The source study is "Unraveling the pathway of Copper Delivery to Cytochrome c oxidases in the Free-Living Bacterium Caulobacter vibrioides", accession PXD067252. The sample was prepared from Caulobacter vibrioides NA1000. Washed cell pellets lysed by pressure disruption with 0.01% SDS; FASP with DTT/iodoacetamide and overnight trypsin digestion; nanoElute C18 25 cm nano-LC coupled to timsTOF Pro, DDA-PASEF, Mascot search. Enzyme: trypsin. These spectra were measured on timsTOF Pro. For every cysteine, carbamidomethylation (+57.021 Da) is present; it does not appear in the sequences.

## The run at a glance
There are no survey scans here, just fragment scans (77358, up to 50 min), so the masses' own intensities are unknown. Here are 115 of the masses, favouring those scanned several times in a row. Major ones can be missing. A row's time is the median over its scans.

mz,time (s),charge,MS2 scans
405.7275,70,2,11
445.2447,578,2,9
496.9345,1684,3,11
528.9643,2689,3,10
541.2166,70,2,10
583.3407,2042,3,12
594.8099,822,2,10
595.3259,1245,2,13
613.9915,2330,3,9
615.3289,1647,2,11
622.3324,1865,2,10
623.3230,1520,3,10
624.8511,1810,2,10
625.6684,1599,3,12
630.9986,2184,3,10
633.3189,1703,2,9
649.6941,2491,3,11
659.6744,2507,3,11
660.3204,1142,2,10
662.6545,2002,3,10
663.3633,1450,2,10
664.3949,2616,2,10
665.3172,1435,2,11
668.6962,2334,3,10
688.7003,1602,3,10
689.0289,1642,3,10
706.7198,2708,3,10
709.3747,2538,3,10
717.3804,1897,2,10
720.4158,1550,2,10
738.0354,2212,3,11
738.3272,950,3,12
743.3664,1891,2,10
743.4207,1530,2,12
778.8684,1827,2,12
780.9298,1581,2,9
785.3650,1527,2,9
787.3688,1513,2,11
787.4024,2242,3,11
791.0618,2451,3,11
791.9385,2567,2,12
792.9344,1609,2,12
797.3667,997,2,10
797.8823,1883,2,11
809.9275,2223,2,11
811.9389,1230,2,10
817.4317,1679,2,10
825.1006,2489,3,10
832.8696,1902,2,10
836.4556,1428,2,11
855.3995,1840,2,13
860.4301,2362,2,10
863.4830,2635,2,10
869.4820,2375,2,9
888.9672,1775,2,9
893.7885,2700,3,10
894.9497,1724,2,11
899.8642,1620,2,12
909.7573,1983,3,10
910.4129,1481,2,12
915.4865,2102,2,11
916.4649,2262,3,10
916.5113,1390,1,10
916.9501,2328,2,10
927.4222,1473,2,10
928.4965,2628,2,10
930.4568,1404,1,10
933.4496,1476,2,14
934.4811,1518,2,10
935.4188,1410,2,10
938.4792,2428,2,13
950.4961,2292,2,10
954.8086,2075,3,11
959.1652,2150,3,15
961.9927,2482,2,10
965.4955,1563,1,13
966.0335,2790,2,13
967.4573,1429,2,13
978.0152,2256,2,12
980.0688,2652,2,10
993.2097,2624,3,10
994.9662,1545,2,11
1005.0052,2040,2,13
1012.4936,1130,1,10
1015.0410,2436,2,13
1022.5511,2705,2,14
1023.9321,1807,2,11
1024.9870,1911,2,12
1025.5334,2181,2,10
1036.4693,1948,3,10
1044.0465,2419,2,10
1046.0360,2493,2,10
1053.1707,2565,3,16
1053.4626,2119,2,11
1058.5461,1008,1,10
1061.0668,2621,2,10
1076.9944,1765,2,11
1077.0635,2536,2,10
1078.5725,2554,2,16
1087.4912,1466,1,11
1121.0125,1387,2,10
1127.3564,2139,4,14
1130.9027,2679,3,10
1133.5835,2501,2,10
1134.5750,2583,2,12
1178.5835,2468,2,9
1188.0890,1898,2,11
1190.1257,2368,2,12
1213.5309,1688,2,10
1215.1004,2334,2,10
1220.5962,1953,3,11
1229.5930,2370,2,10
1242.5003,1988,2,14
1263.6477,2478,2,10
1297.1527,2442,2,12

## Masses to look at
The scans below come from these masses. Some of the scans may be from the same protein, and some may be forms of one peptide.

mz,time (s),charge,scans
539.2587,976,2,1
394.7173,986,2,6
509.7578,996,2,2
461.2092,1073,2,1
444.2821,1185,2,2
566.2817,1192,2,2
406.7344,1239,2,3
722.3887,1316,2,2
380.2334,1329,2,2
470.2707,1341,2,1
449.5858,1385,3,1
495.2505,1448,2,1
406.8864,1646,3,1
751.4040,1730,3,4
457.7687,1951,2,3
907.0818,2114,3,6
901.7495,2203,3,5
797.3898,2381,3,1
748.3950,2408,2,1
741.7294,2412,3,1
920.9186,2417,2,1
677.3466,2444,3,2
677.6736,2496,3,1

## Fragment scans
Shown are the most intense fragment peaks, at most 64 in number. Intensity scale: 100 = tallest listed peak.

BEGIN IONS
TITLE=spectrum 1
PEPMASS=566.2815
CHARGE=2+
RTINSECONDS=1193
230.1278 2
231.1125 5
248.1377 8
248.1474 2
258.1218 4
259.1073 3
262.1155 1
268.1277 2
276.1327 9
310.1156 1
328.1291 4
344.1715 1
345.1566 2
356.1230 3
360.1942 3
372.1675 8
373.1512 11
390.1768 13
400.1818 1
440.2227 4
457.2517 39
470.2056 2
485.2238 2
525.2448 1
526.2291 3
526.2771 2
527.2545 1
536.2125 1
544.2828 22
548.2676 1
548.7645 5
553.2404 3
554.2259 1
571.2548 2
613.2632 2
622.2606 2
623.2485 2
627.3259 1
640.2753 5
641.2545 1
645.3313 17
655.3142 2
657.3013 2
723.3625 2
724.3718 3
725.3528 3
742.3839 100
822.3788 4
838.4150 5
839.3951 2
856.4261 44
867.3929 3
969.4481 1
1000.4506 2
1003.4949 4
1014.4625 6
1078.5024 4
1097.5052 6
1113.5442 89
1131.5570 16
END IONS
Proposed peptide: QFNPTSPGQR
How sure: near certain
Protein: Large ribosomal subunit protein uL2 (rplB, B8H4D7)
Peak annotations: 248.1377 -> a2 | 258.1218 -> b2-H2O | 259.1073 -> b2-NH3 | 276.1327 -> b2 | 372.1675 -> b3-H2O | 373.1512 -> b3-NH3 | 390.1768 -> b3 | 400.1818 -> NPTS internal | 440.2227 -> y4-NH3 | 457.2517 -> y4 | 470.2056 -> b4-NH3 | 526.2771 -> y5-H2O | 527.2545 -> y5-NH3 | 544.2828 -> y5 | 571.2548 -> b5-NH3 | 627.3259 -> y6-H2O | 645.3313 -> y6 | 657.3013 -> b6-H2O | 724.3718 -> y7-H2O | 725.3528 -> y7-NH3 | 742.3839 -> y7 | 838.4150 -> y8-H2O | 839.3951 -> y8-NH3 | 856.4261 -> y8 | 1003.4949 -> y9 | 1131.5570 -> parent

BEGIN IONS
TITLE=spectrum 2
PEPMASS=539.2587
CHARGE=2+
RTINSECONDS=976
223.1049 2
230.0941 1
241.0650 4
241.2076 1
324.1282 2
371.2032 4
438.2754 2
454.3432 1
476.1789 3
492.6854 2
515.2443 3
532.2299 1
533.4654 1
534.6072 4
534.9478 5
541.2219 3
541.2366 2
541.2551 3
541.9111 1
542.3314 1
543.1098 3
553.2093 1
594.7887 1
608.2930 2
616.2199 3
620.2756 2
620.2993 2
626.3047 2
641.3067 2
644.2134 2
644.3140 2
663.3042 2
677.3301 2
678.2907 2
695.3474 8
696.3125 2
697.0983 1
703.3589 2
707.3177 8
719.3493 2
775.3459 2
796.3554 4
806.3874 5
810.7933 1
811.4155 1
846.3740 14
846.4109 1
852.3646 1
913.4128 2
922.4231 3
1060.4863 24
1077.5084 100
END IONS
Proposed peptide: RVDSWSDGR
How sure: very likely
Protein: Penicillin-binding protein (CCNA_02190, A0A0H3CA22)
Peak annotations: 371.2032 -> b3 | 620.2756 -> y5 | 626.3047 -> b5-H2O | 644.3140 -> b5 | 846.3740 -> b7 | 1077.5084 -> parent

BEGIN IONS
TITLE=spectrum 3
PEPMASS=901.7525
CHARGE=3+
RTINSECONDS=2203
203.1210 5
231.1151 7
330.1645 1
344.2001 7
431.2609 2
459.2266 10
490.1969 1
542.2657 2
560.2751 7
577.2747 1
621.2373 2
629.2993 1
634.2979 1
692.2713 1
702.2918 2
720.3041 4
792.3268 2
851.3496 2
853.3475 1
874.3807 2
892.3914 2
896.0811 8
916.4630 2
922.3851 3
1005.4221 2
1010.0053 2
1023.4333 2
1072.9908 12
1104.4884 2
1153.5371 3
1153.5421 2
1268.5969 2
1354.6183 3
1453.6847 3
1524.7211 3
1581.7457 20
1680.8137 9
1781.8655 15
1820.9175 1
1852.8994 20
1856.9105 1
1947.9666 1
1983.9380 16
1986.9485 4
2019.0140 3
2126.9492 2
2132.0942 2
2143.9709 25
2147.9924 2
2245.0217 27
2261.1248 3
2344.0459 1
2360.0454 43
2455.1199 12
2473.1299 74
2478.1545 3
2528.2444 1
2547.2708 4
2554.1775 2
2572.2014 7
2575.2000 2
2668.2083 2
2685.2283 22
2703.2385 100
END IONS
Proposed peptide: MVLDTCMATVGAVSNPDHMNQNLGK
How sure: near certain
Protein: Large ribosomal subunit protein uL2 (rplB, B8H4D7)
Peak annotations: 203.1210 -> a2 | 231.1151 -> b2 | 330.1645 -> LDT internal | 344.2001 -> b3 | 431.2609 -> y4 | 459.2266 -> b4 | 490.1969 -> LDTC internal | 542.2657 -> b5-H2O | 560.2751 -> b5 | 577.2747 -> y10++ | 634.2979 -> y11++ | 702.2918 -> b6-H2O | 720.3041 -> b6 | 851.3496 -> b7 | 896.0811 -> parent-NH3+++ | 922.3851 -> b8 | 1005.4221 -> b9-H2O | 1023.4333 -> b9 | 1104.4884 -> b10-H2O | 1153.5421 -> y10 | 1354.6183 -> y12 | 1453.6847 -> y13 | 1524.7211 -> y14 | 1581.7457 -> y15 | 1680.8137 -> y16 | 1781.8655 -> y17 | 1852.8994 -> y18 | 1983.9380 -> y19 | 2143.9709 -> y20 | 2245.0217 -> y21 | 2360.0454 -> y22 | 2455.1199 -> y23-H2O | 2473.1299 -> y23 | 2554.1775 -> y24-H2O | 2572.2014 -> y24 | 2703.2385 -> parent

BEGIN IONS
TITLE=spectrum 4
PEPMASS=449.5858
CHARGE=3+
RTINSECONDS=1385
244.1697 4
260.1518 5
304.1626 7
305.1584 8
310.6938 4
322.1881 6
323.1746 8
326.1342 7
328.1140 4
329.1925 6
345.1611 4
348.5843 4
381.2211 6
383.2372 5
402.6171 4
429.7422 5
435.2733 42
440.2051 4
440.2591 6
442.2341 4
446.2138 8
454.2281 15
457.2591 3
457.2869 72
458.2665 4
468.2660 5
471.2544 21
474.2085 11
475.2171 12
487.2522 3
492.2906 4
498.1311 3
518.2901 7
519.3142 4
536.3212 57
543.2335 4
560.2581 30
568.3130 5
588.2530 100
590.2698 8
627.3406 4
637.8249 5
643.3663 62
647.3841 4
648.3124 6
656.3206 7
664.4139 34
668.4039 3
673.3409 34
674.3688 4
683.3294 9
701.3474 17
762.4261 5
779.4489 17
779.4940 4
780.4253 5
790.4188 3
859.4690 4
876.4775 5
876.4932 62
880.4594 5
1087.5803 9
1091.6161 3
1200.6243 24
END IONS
Proposed peptide: KQVDPDKTLFR
How sure: near certain
Protein: Penicillin-binding protein (CCNA_02190, A0A0H3CA22)
Peak annotations: 260.1518 -> y4-NH3++ | 305.1584 -> y2-NH3 | 322.1881 -> y2 | 328.1140 -> DPD internal | 381.2211 -> y6-H2O++ | 429.7422 -> y7-H2O++ | 435.2733 -> y3 | 442.2341 -> PDKT internal | 454.2281 -> b4-NH3 | 471.2544 -> b4 | 487.2522 -> y8-H2O++ | 536.3212 -> y4 | 568.3130 -> b5 | 647.3841 -> y5-NH3 | 664.4139 -> y5 | 683.3294 -> b6 | 762.4261 -> y6-NH3 | 779.4489 -> y6 | 859.4690 -> y7-NH3 | 876.4932 -> y7 | 1200.6243 -> y10-H2O

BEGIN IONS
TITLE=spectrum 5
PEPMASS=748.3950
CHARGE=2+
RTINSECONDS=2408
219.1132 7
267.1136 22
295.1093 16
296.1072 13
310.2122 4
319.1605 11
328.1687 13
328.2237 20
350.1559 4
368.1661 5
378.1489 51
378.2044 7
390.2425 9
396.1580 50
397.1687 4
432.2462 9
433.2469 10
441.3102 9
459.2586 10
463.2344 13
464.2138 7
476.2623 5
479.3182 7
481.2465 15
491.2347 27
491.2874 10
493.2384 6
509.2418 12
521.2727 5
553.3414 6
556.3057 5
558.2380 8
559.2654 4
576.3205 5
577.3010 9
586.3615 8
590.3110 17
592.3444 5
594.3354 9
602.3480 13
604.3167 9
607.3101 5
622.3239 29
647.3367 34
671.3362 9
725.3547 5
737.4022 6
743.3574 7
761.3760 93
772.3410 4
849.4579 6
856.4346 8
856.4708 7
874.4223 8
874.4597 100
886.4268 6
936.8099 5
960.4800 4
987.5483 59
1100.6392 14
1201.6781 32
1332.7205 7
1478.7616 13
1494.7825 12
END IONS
Proposed peptide: YMTLLLNGGTIDGK
How sure: near certain
Protein: Penicillin-binding protein (CCNA_02190, A0A0H3CA22)
Peak annotations: 267.1136 -> a2 | 295.1093 -> b2 | 310.2122 -> TLL-H2O internal | 319.1605 -> y3 | 328.2237 -> TLL internal | 368.1661 -> a3 | 378.1489 -> b3-H2O | 396.1580 -> b3 | 432.2462 -> y4 | 481.2465 -> a4 | 491.2347 -> b4-H2O | 509.2418 -> b4 | 590.3110 -> y6 | 592.3444 -> y12-H2O++ | 594.3354 -> a5 | 604.3167 -> b5-H2O | 622.3239 -> b5 | 647.3367 -> y7 | 743.3574 -> y8-H2O | 761.3760 -> y8 | 849.4579 -> b7 | 874.4597 -> y9 | 987.5483 -> y10 | 1100.6392 -> y11 | 1201.6781 -> y12 | 1332.7205 -> y13

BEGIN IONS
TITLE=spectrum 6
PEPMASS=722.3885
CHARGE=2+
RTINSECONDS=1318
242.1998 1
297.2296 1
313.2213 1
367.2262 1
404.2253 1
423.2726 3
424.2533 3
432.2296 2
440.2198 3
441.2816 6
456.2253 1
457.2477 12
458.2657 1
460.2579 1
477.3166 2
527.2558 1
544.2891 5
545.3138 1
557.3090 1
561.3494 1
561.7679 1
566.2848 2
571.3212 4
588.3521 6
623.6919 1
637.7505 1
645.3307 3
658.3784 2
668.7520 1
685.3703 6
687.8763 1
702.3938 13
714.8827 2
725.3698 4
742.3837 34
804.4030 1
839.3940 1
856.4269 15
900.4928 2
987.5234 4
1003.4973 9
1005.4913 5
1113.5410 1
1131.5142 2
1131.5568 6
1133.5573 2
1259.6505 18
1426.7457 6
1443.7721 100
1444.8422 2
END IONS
Compared with scan 1, this peptide measures about 312.21 Da heavier. Shared peaks include scan 1's y4, y5, y6, y7, y8 and y9. Moved by the same mass: that scan's b2 to 588.3521 (b5 here), b3 to 702.3938 (b6 here).
Proposed peptide: ALKQFNPTSPGQR
How sure: near certain
Protein: Large ribosomal subunit protein uL2 (rplB, B8H4D7)
Peak annotations: 313.2213 -> b3 | 423.2726 -> b4-H2O | 424.2533 -> b4-NH3 | 440.2198 -> y4-NH3 | 441.2816 -> b4 | 457.2477 -> y4 | 527.2558 -> y5-NH3 | 544.2891 -> y5 | 566.2848 -> y10++ | 571.3212 -> b5-NH3 | 588.3521 -> b5 | 645.3307 -> y6 | 685.3703 -> b6-NH3 | 702.3938 -> b6 | 742.3837 -> y7 | 839.3940 -> y8-NH3 | 856.4269 -> y8 | 900.4928 -> b8 | 987.5234 -> b9 | 1003.4973 -> y9 | 1113.5410 -> y10-H2O | 1131.5568 -> y10 | 1259.6505 -> y11 | 1443.7721 -> parent

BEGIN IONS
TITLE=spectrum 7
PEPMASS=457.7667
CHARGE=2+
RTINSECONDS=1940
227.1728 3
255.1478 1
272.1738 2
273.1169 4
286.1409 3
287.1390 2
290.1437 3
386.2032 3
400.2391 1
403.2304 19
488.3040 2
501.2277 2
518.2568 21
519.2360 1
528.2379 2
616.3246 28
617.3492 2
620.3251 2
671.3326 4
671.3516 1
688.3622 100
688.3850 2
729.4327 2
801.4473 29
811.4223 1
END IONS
Proposed peptide: ILAVDIDR
How sure: near certain
Protein: Lipoprotein (CCNA_01373, A0A0H3C750)
Peak annotations: 227.1728 -> b2 | 273.1169 -> y2-NH3 | 286.1409 -> AVD internal | 290.1437 -> y2 | 386.2032 -> y3-NH3 | 403.2304 -> y3 | 501.2277 -> y4-NH3 | 518.2568 -> y4 | 671.3326 -> y6-NH3 | 688.3622 -> y6 | 801.4473 -> y7

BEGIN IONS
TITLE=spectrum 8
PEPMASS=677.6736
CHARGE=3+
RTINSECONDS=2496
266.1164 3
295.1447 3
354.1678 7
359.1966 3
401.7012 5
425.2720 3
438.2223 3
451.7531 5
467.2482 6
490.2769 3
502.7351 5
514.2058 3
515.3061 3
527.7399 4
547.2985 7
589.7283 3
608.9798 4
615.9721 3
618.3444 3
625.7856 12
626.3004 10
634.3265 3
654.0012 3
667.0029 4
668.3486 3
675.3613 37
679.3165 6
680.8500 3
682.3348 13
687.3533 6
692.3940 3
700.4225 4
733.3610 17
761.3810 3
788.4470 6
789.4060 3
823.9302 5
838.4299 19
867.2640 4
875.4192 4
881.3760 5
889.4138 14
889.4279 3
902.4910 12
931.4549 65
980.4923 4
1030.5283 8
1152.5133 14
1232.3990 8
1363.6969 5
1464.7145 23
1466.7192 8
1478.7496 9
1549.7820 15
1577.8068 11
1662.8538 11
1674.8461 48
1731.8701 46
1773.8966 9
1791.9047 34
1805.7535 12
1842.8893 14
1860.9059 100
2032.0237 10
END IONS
Proposed peptide: AVEGPLTLVFDSN[Deamidated]GDRPSR
How sure: near certain
Protein: Penicillin-binding protein (CCNA_02190, A0A0H3CA22)
Peak annotations: 359.1966 -> y3 | 401.7012 -> y7++ | 515.3061 -> y4 | 625.7856 -> y11++ | 654.0012 -> y18+++ | 682.3348 -> y12++ | 687.3533 -> y6 | 789.4060 -> y14++ | 889.4138 -> y8 | 980.4923 -> y18++ | 1464.7145 -> y13 | 1577.8068 -> y14 | 1674.8461 -> y15 | 1731.8701 -> y16 | 1842.8893 -> y17-H2O | 1860.9059 -> y17

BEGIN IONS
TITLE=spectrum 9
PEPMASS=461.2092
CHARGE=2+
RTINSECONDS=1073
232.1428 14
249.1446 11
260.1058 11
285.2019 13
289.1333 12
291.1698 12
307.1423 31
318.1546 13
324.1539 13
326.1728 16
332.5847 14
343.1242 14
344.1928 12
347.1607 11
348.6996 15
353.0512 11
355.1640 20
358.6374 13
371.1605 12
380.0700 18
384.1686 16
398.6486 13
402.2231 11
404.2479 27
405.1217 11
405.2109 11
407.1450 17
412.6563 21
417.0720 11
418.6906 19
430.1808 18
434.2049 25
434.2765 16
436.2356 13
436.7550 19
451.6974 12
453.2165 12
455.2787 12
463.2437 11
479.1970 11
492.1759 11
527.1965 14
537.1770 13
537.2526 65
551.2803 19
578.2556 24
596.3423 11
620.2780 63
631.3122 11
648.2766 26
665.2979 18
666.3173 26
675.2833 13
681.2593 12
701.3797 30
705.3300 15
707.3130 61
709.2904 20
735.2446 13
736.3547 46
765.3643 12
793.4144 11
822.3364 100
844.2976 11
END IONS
Proposed peptide: VDSWSDGR
How sure: near certain
Protein: Penicillin-binding protein (CCNA_02190, A0A0H3CA22)
Peak annotations: 232.1428 -> y2 | 347.1607 -> y3 | 434.2049 -> y4 | 620.2780 -> y5 | 707.3130 -> y6 | 822.3364 -> y7

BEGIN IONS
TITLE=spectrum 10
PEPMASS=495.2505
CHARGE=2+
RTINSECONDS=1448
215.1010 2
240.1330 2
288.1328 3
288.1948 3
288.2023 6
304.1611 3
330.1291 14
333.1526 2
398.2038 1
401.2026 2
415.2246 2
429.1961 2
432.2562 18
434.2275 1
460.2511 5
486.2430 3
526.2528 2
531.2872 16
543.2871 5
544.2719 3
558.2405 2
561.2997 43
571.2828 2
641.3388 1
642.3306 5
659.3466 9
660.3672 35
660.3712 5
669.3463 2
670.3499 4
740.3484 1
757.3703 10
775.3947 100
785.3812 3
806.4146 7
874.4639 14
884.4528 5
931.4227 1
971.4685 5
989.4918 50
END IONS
Proposed peptide: none found

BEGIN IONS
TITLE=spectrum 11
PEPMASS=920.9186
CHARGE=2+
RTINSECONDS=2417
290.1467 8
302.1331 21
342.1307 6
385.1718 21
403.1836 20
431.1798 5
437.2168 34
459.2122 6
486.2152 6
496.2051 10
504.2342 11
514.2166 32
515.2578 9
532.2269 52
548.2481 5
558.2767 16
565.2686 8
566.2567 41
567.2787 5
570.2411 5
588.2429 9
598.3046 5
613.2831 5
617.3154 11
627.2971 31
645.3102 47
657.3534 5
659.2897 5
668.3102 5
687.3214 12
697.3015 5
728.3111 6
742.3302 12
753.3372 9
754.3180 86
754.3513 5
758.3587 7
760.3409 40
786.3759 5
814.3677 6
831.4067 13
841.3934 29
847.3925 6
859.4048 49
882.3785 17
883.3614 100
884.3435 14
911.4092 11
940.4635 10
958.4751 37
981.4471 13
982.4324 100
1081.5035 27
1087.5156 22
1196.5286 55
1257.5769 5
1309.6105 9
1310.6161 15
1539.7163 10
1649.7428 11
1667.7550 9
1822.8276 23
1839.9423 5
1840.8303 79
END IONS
Proposed peptide: not identified
Some peaks fit a peptide that may have been co-isolated: TAETELDVVEGMQFDR (2+, m/z 920.42): 290.1467 -> y2 | 302.1331 -> b3 | 403.1836 -> b4 | 437.2168 -> y3 | 532.2269 -> b5 | 565.2686 -> y4 | 645.3102 -> b6 | 753.3372 -> y6 | 760.3409 -> b7 | 859.4048 -> b8 | 882.3785 -> y7 | 958.4751 -> b9 | 981.4471 -> y8 | 1087.5156 -> b10 | 1667.7550 -> y14

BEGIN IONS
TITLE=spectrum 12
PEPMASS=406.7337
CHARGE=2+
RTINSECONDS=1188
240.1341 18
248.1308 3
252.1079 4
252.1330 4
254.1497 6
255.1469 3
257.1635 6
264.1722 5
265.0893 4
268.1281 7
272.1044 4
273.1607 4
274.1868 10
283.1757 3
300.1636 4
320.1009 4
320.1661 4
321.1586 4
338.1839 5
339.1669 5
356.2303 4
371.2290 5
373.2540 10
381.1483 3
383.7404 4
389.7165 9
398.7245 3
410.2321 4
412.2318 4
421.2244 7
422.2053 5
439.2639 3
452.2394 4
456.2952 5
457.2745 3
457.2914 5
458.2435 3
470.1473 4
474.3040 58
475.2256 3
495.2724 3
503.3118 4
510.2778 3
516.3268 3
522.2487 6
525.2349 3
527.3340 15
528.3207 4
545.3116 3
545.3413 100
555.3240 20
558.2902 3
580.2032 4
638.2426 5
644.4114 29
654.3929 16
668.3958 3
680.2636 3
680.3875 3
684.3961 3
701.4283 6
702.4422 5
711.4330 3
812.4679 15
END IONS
Proposed peptide: [Gln->pyro-Glu]-QGVATVVR
How sure: near certain
Protein: Large ribosomal subunit protein uL2 (rplB, B8H4D7)
Peak annotations: 240.1341 -> a3 | 257.1635 -> y2-NH3 | 264.1722 -> y5-H2O++ | 268.1281 -> b3 | 274.1868 -> y2 | 321.1586 -> b4-H2O | 339.1669 -> b4 | 356.2303 -> y3-NH3 | 371.2290 -> VATV internal | 373.2540 -> y3 | 422.2053 -> b5-H2O | 456.2952 -> y4-H2O | 457.2745 -> y4-NH3 | 474.3040 -> y4 | 522.2487 -> b6-NH3 | 527.3340 -> y5-H2O | 528.3207 -> y5-NH3 | 545.3413 -> y5 | 644.4114 -> y6 | 684.3961 -> y7-NH3 | 701.4283 -> y7 | 812.4679 -> parent

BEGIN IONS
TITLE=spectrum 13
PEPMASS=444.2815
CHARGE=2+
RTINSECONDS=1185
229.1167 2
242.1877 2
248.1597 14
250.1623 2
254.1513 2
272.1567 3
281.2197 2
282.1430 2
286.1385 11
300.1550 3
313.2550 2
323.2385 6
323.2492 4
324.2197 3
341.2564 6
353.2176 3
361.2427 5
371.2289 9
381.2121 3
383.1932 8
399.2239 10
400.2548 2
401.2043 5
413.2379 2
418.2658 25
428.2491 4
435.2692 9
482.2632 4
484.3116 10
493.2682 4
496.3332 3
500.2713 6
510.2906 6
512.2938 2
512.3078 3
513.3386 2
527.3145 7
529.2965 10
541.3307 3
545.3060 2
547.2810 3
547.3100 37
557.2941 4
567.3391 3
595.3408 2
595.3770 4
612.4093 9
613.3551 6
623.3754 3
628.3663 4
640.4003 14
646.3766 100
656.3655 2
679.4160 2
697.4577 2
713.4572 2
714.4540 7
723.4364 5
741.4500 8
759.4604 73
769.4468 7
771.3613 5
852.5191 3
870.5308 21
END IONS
Proposed peptide: KLVEGLTK
How sure: near certain
Protein: Large ribosomal subunit protein uL2 (rplB, B8H4D7)
Peak annotations: 229.1167 -> VE internal | 242.1877 -> b2 | 248.1597 -> y2 | 282.1430 -> EGL-H2O internal | 286.1385 -> VEG internal | 300.1550 -> EGL internal | 313.2550 -> a3 | 323.2492 -> b3-H2O | 341.2564 -> b3 | 361.2427 -> y3 | 371.2289 -> b7++ | 399.2239 -> LVEG internal | 400.2548 -> y4-H2O | 401.2043 -> EGLT internal | 418.2658 -> y4 | 435.2692 -> parent-H2O++ | 510.2906 -> b5-NH3 | 527.3145 -> b5 | 529.2965 -> y5-H2O | 547.3100 -> y5 | 612.4093 -> a6 | 623.3754 -> b6-NH3 | 628.3663 -> y6-H2O | 640.4003 -> b6 | 646.3766 -> y6 | 713.4572 -> a7 | 723.4364 -> b7-H2O | 741.4500 -> b7 | 759.4604 -> y7

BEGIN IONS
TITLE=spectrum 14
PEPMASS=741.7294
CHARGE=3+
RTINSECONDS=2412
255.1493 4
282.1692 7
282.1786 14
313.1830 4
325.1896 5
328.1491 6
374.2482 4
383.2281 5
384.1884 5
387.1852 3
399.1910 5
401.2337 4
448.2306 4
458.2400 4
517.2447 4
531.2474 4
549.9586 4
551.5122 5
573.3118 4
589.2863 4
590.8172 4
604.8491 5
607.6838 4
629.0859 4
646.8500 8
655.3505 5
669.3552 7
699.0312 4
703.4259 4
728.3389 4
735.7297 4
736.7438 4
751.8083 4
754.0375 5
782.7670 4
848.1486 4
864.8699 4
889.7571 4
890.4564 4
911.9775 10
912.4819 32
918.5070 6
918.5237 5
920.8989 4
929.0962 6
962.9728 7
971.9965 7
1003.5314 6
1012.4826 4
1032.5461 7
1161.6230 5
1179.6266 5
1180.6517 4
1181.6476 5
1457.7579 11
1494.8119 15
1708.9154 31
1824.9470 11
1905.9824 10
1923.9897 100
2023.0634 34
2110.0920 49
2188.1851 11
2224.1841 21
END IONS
Proposed peptide: LSVTDGGVTTLFNGTGRPGVFK
How sure: very likely
Protein: Penicillin-binding protein (CCNA_02190, A0A0H3CA22)
Peak annotations: 282.1786 -> b3-H2O | 383.2281 -> b4-H2O | 401.2337 -> b4 | 646.8500 -> y12++ | 703.4259 -> y6 | 735.7297 -> parent-H2O+++ | 911.9775 -> y18++ | 918.5237 -> y9 | 1003.5314 -> y20-NH3++ | 1032.5461 -> y10 | 1161.6230 -> y11-H2O | 1179.6266 -> y11 | 1494.8119 -> y14 | 1905.9824 -> y19-H2O | 1923.9897 -> y19 | 2023.0634 -> y20 | 2110.0920 -> y21

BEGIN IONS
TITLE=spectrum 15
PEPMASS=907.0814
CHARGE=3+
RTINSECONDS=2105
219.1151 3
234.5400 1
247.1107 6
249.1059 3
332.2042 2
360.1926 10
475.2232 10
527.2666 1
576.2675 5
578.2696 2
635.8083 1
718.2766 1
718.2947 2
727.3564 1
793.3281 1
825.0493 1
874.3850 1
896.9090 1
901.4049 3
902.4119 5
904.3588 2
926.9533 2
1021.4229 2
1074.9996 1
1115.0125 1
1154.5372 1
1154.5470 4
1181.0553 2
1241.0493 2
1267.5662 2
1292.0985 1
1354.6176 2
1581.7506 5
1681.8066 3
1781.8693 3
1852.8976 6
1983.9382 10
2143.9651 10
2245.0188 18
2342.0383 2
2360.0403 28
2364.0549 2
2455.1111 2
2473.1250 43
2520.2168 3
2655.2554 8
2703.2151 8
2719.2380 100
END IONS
Relative to scan 3, this peptide measures about 15.99 Da heavier. Shared peaks include that scan's y15, y17, y18, y19, y20, y21, y22 and y23. Shifted by that mass: that scan's b3 to 360.1926, b4 to 475.2232, b5 to 576.2675.
Proposed peptide: M[Oxidation]VLDTCMATVGAVSNPDHMNQNLGK
How sure: very likely
Protein: Large ribosomal subunit protein uL2 (rplB, B8H4D7)
Peak annotations: 219.1151 -> a2 | 247.1107 -> b2 | 332.2042 -> a3 | 360.1926 -> b3 | 475.2232 -> b4 | 576.2675 -> b5 | 718.2947 -> b6-H2O | 825.0493 -> y23+++ | 874.3850 -> b8-CH4SO | 901.4049 -> parent-NH3+++ | 926.9533 -> y18++ | 1021.4229 -> b9-H2O | 1354.6176 -> y12 | 1581.7506 -> y15 | 1781.8693 -> y17 | 1852.8976 -> y18 | 1983.9382 -> y19 | 2143.9651 -> y20 | 2245.0188 -> y21 | 2342.0383 -> y22-H2O | 2360.0403 -> y22 | 2455.1111 -> y23-H2O | 2473.1250 -> y23 | 2719.2380 -> parent

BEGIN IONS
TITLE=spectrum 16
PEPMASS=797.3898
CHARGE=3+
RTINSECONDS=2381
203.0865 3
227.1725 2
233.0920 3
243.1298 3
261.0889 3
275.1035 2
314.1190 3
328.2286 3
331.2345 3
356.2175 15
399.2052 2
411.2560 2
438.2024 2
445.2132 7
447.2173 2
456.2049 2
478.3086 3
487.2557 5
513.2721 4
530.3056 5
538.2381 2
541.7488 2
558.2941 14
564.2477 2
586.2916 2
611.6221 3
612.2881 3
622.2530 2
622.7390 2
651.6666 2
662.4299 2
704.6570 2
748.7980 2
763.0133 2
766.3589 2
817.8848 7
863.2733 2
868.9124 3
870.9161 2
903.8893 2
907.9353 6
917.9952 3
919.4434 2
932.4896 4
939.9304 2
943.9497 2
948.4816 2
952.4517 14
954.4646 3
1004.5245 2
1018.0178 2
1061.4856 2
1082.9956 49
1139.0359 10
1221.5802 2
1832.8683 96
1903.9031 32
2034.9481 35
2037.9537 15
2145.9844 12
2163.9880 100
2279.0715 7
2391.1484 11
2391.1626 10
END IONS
Proposed peptide: LLEMAPTSSDHGDTSGEALFALK
How sure: very likely
Protein: PD-(D/E)xK nuclease protein (CCNA_03008, A0A0H3CAI3)
Peak annotations: 203.0865 -> MA internal | 227.1725 -> b2 | 261.0889 -> EM internal | 331.2345 -> y3 | 356.2175 -> b3 | 445.2132 -> LEMA internal | 478.3086 -> y4 | 487.2557 -> b4 | 558.2941 -> b5 | 662.4299 -> y6 | 817.8848 -> y16++ | 907.9353 -> y18-H2O++ | 943.9497 -> y19-NH3++ | 952.4517 -> y19++ | 1139.0359 -> y22++ | 1832.8683 -> y18 | 1903.9031 -> y19 | 2034.9481 -> y20 | 2145.9844 -> y21-H2O | 2163.9880 -> y21

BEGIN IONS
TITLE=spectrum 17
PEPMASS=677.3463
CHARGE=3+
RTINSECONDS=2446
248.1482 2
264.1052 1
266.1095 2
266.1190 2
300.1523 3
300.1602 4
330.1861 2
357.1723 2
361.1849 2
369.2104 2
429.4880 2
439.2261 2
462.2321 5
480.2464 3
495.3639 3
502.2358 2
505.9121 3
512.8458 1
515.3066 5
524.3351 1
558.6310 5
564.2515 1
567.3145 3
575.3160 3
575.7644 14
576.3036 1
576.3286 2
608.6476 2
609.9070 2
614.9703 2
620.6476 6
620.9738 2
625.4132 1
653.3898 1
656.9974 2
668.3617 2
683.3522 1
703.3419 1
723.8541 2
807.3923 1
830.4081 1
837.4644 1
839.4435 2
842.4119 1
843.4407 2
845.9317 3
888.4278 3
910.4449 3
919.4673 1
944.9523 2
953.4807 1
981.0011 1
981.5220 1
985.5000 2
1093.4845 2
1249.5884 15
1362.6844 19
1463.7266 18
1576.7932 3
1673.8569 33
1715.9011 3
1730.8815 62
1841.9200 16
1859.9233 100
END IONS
Compared with scan 8, this peptide measures about 0.98 Da lighter. Shared peaks include scan 8's y4. Shifted by that mass: that scan's y8 to 888.4278, y13 to 1463.7266, y14 to 1576.7932, y15 to 1673.8569, y16 to 1730.8815.
Proposed peptide: AVEGPLTLVFDSNGDRPSR
How sure: near certain
Protein: Penicillin-binding protein (CCNA_02190, A0A0H3CA22)
Peak annotations: 300.1523 -> b3 | 357.1723 -> b4 | 369.2104 -> GPLT internal | 502.2358 -> y9++ | 515.3066 -> y4 | 567.3145 -> b6 | 575.7644 -> y10++ | 620.6476 -> y17+++ | 668.3617 -> b7 | 723.8541 -> y13-NH3++ | 888.4278 -> y8 | 919.4673 -> b18-H2O++ | 1249.5884 -> y11 | 1362.6844 -> y12 | 1463.7266 -> y13 | 1576.7932 -> y14 | 1673.8569 -> y15 | 1730.8815 -> y16 | 1841.9200 -> y17-H2O | 1859.9233 -> y17

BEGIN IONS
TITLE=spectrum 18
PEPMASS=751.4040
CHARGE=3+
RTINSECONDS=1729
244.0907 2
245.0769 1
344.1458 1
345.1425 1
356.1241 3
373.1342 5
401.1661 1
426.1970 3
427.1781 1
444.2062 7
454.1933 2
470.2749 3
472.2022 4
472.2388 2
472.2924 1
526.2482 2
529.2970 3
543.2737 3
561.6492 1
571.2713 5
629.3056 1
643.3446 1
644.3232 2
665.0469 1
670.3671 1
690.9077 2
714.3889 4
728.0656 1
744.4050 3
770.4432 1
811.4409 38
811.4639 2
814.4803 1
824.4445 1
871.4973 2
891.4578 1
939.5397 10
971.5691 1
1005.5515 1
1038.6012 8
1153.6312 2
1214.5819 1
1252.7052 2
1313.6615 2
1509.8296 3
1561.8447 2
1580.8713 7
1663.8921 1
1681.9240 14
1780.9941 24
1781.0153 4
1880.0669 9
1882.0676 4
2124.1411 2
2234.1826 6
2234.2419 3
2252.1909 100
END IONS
Proposed peptide: AGDEVVTAEKVDVKPGNASPLR
How sure: near certain
Protein: Large ribosomal subunit protein uL2 (rplB, B8H4D7)
Peak annotations: 244.0907 -> b3 | 245.0769 -> DE internal | 344.1458 -> DEV internal | 345.1425 -> a4 | 373.1342 -> b4 | 401.1661 -> GDEV internal | 444.2062 -> a5 | 454.1933 -> b5-H2O | 470.2749 -> y9++ | 472.2022 -> b5 | 472.2388 -> EKVD internal | 472.2924 -> y4 | 543.2737 -> a6 | 571.2713 -> b6 | 670.3671 -> y19+++ | 690.9077 -> y13++ | 714.3889 -> y7 | 811.4409 -> y8 | 939.5397 -> y9 | 1038.6012 -> y10 | 1153.6312 -> y11 | 1214.5819 -> b12 | 1252.7052 -> y12 | 1313.6615 -> b13 | 1509.8296 -> y14 | 1580.8713 -> y15 | 1663.8921 -> y16-H2O | 1681.9240 -> y16 | 1780.9941 -> y17 | 1880.0669 -> y18 | 2124.1411 -> y20 | 2252.1909 -> parent

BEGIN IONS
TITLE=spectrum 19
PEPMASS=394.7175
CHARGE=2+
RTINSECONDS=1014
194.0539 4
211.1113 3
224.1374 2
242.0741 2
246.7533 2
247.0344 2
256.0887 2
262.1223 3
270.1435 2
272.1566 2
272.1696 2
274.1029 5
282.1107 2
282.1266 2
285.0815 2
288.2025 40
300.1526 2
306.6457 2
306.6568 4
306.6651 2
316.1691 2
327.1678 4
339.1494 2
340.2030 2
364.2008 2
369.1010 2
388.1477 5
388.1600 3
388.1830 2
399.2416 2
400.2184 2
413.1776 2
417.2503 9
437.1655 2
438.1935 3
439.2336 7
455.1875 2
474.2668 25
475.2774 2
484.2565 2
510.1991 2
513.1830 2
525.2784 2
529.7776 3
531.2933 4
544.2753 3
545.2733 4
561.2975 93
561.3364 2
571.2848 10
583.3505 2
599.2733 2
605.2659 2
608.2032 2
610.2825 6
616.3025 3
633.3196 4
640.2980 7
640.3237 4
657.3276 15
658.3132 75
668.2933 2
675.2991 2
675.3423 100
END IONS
Proposed peptide: LNSGELR
How sure: near certain
Protein: Large ribosomal subunit protein uL2 (rplB, B8H4D7)
Peak annotations: 274.1029 -> SGE internal | 288.2025 -> y2 | 300.1526 -> GEL internal | 388.1477 -> NSGE internal | 400.2184 -> y3-NH3 | 474.2668 -> y4 | 544.2753 -> y5-NH3 | 561.2975 -> y5 | 657.3276 -> y6-H2O | 658.3132 -> y6-NH3 | 675.3423 -> y6

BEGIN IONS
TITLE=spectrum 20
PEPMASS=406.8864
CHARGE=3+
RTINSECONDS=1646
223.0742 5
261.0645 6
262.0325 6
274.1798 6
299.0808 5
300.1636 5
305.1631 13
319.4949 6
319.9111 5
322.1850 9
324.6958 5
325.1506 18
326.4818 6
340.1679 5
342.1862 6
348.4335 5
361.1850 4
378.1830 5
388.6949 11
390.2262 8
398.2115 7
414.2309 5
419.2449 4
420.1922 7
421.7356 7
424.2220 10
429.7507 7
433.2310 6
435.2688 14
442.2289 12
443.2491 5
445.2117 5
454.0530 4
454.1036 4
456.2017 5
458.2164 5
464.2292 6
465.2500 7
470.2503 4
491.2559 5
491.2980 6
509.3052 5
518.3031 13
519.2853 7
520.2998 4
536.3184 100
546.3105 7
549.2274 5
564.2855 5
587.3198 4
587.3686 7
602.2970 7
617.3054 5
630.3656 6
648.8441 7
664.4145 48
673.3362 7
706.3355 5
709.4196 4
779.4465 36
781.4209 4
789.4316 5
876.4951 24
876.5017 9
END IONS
Compared with scan 4, the neutral mass is about 128.10 Da lighter. The peaks in common include scan 4's y2, y3, y4, y5, y6 and y7.
Proposed peptide: QVDPDKTLFR
How sure: near certain
Protein: Penicillin-binding protein (CCNA_02190, A0A0H3CA22)
Peak annotations: 305.1631 -> y2-NH3 | 322.1850 -> y2 | 325.1506 -> b3-H2O | 390.2262 -> y6++ | 429.7507 -> y7-H2O++ | 435.2688 -> y3 | 442.2289 -> PDKT internal | 518.3031 -> y4-H2O | 519.2853 -> y4-NH3 | 536.3184 -> y4 | 664.4145 -> y5 | 779.4465 -> y6 | 876.4951 -> y7

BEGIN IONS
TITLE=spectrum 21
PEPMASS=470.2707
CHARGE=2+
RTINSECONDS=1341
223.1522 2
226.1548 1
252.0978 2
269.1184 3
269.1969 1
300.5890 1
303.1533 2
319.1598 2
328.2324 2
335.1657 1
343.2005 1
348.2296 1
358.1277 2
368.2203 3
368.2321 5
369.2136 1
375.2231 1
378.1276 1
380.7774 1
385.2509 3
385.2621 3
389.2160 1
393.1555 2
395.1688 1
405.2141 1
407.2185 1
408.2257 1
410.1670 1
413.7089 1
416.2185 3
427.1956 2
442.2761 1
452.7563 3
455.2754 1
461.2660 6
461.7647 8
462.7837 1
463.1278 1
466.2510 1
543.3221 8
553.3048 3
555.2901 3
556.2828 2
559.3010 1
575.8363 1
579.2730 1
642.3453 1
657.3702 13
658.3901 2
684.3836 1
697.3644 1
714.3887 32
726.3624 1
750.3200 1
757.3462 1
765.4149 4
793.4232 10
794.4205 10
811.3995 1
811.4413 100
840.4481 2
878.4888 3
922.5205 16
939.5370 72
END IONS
Proposed peptide: KPGNASPLR
How sure: near certain
Protein: Large ribosomal subunit protein uL2 (rplB, B8H4D7)
Peak annotations: 226.1548 -> b2 | 368.2321 -> y3-NH3 | 369.2136 -> ASPL internal | 385.2509 -> y3 | 427.1956 -> PGNAS internal | 461.2660 -> parent-H2O++ | 461.7647 -> parent-NH3++ | 543.3221 -> y5 | 555.2901 -> b6 | 657.3702 -> y6 | 697.3644 -> y7-NH3 | 714.3887 -> y7 | 765.4149 -> b8 | 793.4232 -> y8-H2O | 794.4205 -> y8-NH3 | 811.4413 -> y8 | 939.5370 -> parent

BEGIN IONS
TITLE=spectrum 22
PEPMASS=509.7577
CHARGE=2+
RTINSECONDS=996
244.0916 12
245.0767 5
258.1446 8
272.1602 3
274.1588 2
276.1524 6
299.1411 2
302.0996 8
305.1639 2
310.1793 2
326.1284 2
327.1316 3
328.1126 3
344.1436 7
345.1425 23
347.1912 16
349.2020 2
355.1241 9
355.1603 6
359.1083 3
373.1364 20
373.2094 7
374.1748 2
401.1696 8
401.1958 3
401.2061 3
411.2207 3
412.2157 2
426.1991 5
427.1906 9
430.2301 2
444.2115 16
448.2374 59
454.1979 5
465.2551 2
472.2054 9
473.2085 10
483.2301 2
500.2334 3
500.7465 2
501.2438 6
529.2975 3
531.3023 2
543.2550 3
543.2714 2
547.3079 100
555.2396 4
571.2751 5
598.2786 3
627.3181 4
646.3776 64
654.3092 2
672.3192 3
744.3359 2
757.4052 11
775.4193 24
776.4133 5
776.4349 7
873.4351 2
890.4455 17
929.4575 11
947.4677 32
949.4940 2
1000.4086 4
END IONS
Compared with scan 18, the neutral mass is about 1233.69 Da lighter. Recurring here: that scan's b3, b4, b5 and b6. Shifted by that mass: that scan's y15 to 347.1912 (y3 here), y16 to 448.2374 (y4 here), y17 to 547.3079 (y5 here), y18 to 646.3776 (y6 here), y20 to 890.4455 (y8 here).
Proposed peptide: AGDEVVTAEK
How sure: near certain
Protein: Large ribosomal subunit protein uL2 (rplB, B8H4D7)
Peak annotations: 244.0916 -> b3 | 245.0767 -> DE internal | 258.1446 -> y2-H2O | 272.1602 -> VTA internal | 274.1588 -> y5++ | 276.1524 -> y2 | 302.0996 -> GDE internal | 344.1436 -> DEV internal | 345.1425 -> a4 | 347.1912 -> y3 | 355.1241 -> b4-H2O | 373.1364 -> b4 | 401.1696 -> GDEV internal | 401.2061 -> VTAE internal | 430.2301 -> y4-H2O | 444.2115 -> a5 | 448.2374 -> y4 | 454.1979 -> b5-H2O | 472.2054 -> b5 | 500.7465 -> parent-H2O++ | 501.2438 -> parent-NH3++ | 529.2975 -> y5-H2O | 547.3079 -> y5 | 571.2751 -> b6 | 646.3776 -> y6 | 654.3092 -> b7-H2O | 672.3192 -> b7 | 757.4052 -> y7-H2O | 775.4193 -> y7 | 873.4351 -> y8-NH3 | 890.4455 -> y8 | 929.4575 -> y9-H2O | 947.4677 -> y9

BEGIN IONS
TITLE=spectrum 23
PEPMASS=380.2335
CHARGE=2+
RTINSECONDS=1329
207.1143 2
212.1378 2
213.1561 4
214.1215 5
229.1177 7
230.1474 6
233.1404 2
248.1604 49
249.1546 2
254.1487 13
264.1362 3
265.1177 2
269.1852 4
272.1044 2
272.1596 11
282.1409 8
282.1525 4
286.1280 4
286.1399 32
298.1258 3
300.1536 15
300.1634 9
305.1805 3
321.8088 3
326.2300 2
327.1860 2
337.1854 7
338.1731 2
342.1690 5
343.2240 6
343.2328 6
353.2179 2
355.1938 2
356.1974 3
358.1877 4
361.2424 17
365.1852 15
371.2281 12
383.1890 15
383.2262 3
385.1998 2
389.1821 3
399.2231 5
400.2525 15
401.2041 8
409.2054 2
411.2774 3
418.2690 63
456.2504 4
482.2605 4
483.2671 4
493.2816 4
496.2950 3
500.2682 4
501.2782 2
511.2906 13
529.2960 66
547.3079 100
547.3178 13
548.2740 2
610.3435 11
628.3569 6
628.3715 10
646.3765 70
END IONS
Against scan 13, this peptide measures about 128.10 Da lighter. Shared peaks include scan 13's y2, y3, y4, y5 and y6. Shifted by that mass: that scan's b5 to 399.2231 (b4 here).
Proposed peptide: LVEGLTK
How sure: near certain
Protein: Large ribosomal subunit protein uL2 (rplB, B8H4D7)
Peak annotations: 229.1177 -> VE internal | 230.1474 -> y2-H2O | 248.1604 -> y2 | 254.1487 -> GLT-H2O internal | 272.1596 -> GLT internal | 286.1399 -> VEG internal | 300.1536 -> EGL internal | 343.2328 -> y3-H2O | 361.2424 -> y3 | 371.2281 -> parent-H2O++ | 399.2231 -> b4 | 400.2525 -> y4-H2O | 401.2041 -> EGLT internal | 418.2690 -> y4 | 529.2960 -> y5-H2O | 547.3079 -> y5 | 628.3715 -> y6-H2O | 646.3765 -> y6

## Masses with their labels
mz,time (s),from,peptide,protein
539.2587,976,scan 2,RVDSWSDGR,Penicillin-binding protein (A0A0H3CA22)
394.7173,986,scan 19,LNSGELR,rplB
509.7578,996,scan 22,AGDEVVTAEK,rplB
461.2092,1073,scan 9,VDSWSDGR,Penicillin-binding protein (A0A0H3CA22)
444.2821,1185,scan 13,KLVEGLTK,rplB
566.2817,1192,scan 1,QFNPTSPGQR,rplB
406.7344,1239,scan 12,[Gln->pyro-Glu]-QGVATVVR,rplB
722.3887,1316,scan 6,ALKQFNPTSPGQR,rplB
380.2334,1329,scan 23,LVEGLTK,rplB
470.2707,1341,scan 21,KPGNASPLR,rplB
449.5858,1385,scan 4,KQVDPDKTLFR,Penicillin-binding protein (A0A0H3CA22)
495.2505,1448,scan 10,unlabelled,-
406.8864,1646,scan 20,QVDPDKTLFR,Penicillin-binding protein (A0A0H3CA22)
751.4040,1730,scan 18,AGDEVVTAEKVDVKPGNASPLR,rplB
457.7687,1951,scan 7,ILAVDIDR,Lipoprotein (A0A0H3C750)
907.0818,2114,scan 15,M[Oxidation]VLDTCMATVGAVSNPDHMNQNLGK,rplB
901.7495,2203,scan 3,MVLDTCMATVGAVSNPDHMNQNLGK,rplB
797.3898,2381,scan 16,LLEMAPTSSDHGDTSGEALFALK,PD-(D/E)xK nuclease protein (A0A0H3CAI3)
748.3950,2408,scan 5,YMTLLLNGGTIDGK,Penicillin-binding protein (A0A0H3CA22)
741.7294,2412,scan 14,LSVTDGGVTTLFNGTGRPGVFK,Penicillin-binding protein (A0A0H3CA22)
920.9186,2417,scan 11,unlabelled,-
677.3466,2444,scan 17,AVEGPLTLVFDSNGDRPSR,Penicillin-binding protein (A0A0H3CA22)
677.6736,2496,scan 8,AVEGPLTLVFDSN[Deamidated]GDRPSR,Penicillin-binding protein (A0A0H3CA22)

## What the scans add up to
- Scans 1, 3, 6, 12, 13, 15, 18, 19, 21, 22 and 23: 10 peptides of Large ribosomal subunit protein uL2 (rplB, B8H4D7). These scans cover residues 2-14, 32-39, 72-79, 112-133 and 176-207 of its 279 residues.
- Scans 2, 4, 5, 8, 9, 14, 17 and 20: 7 peptides of Penicillin-binding protein (CCNA_02190, A0A0H3CA22). These scans cover residues 144-154, 352-365, 509-549 and 676-684 of its 712 residues.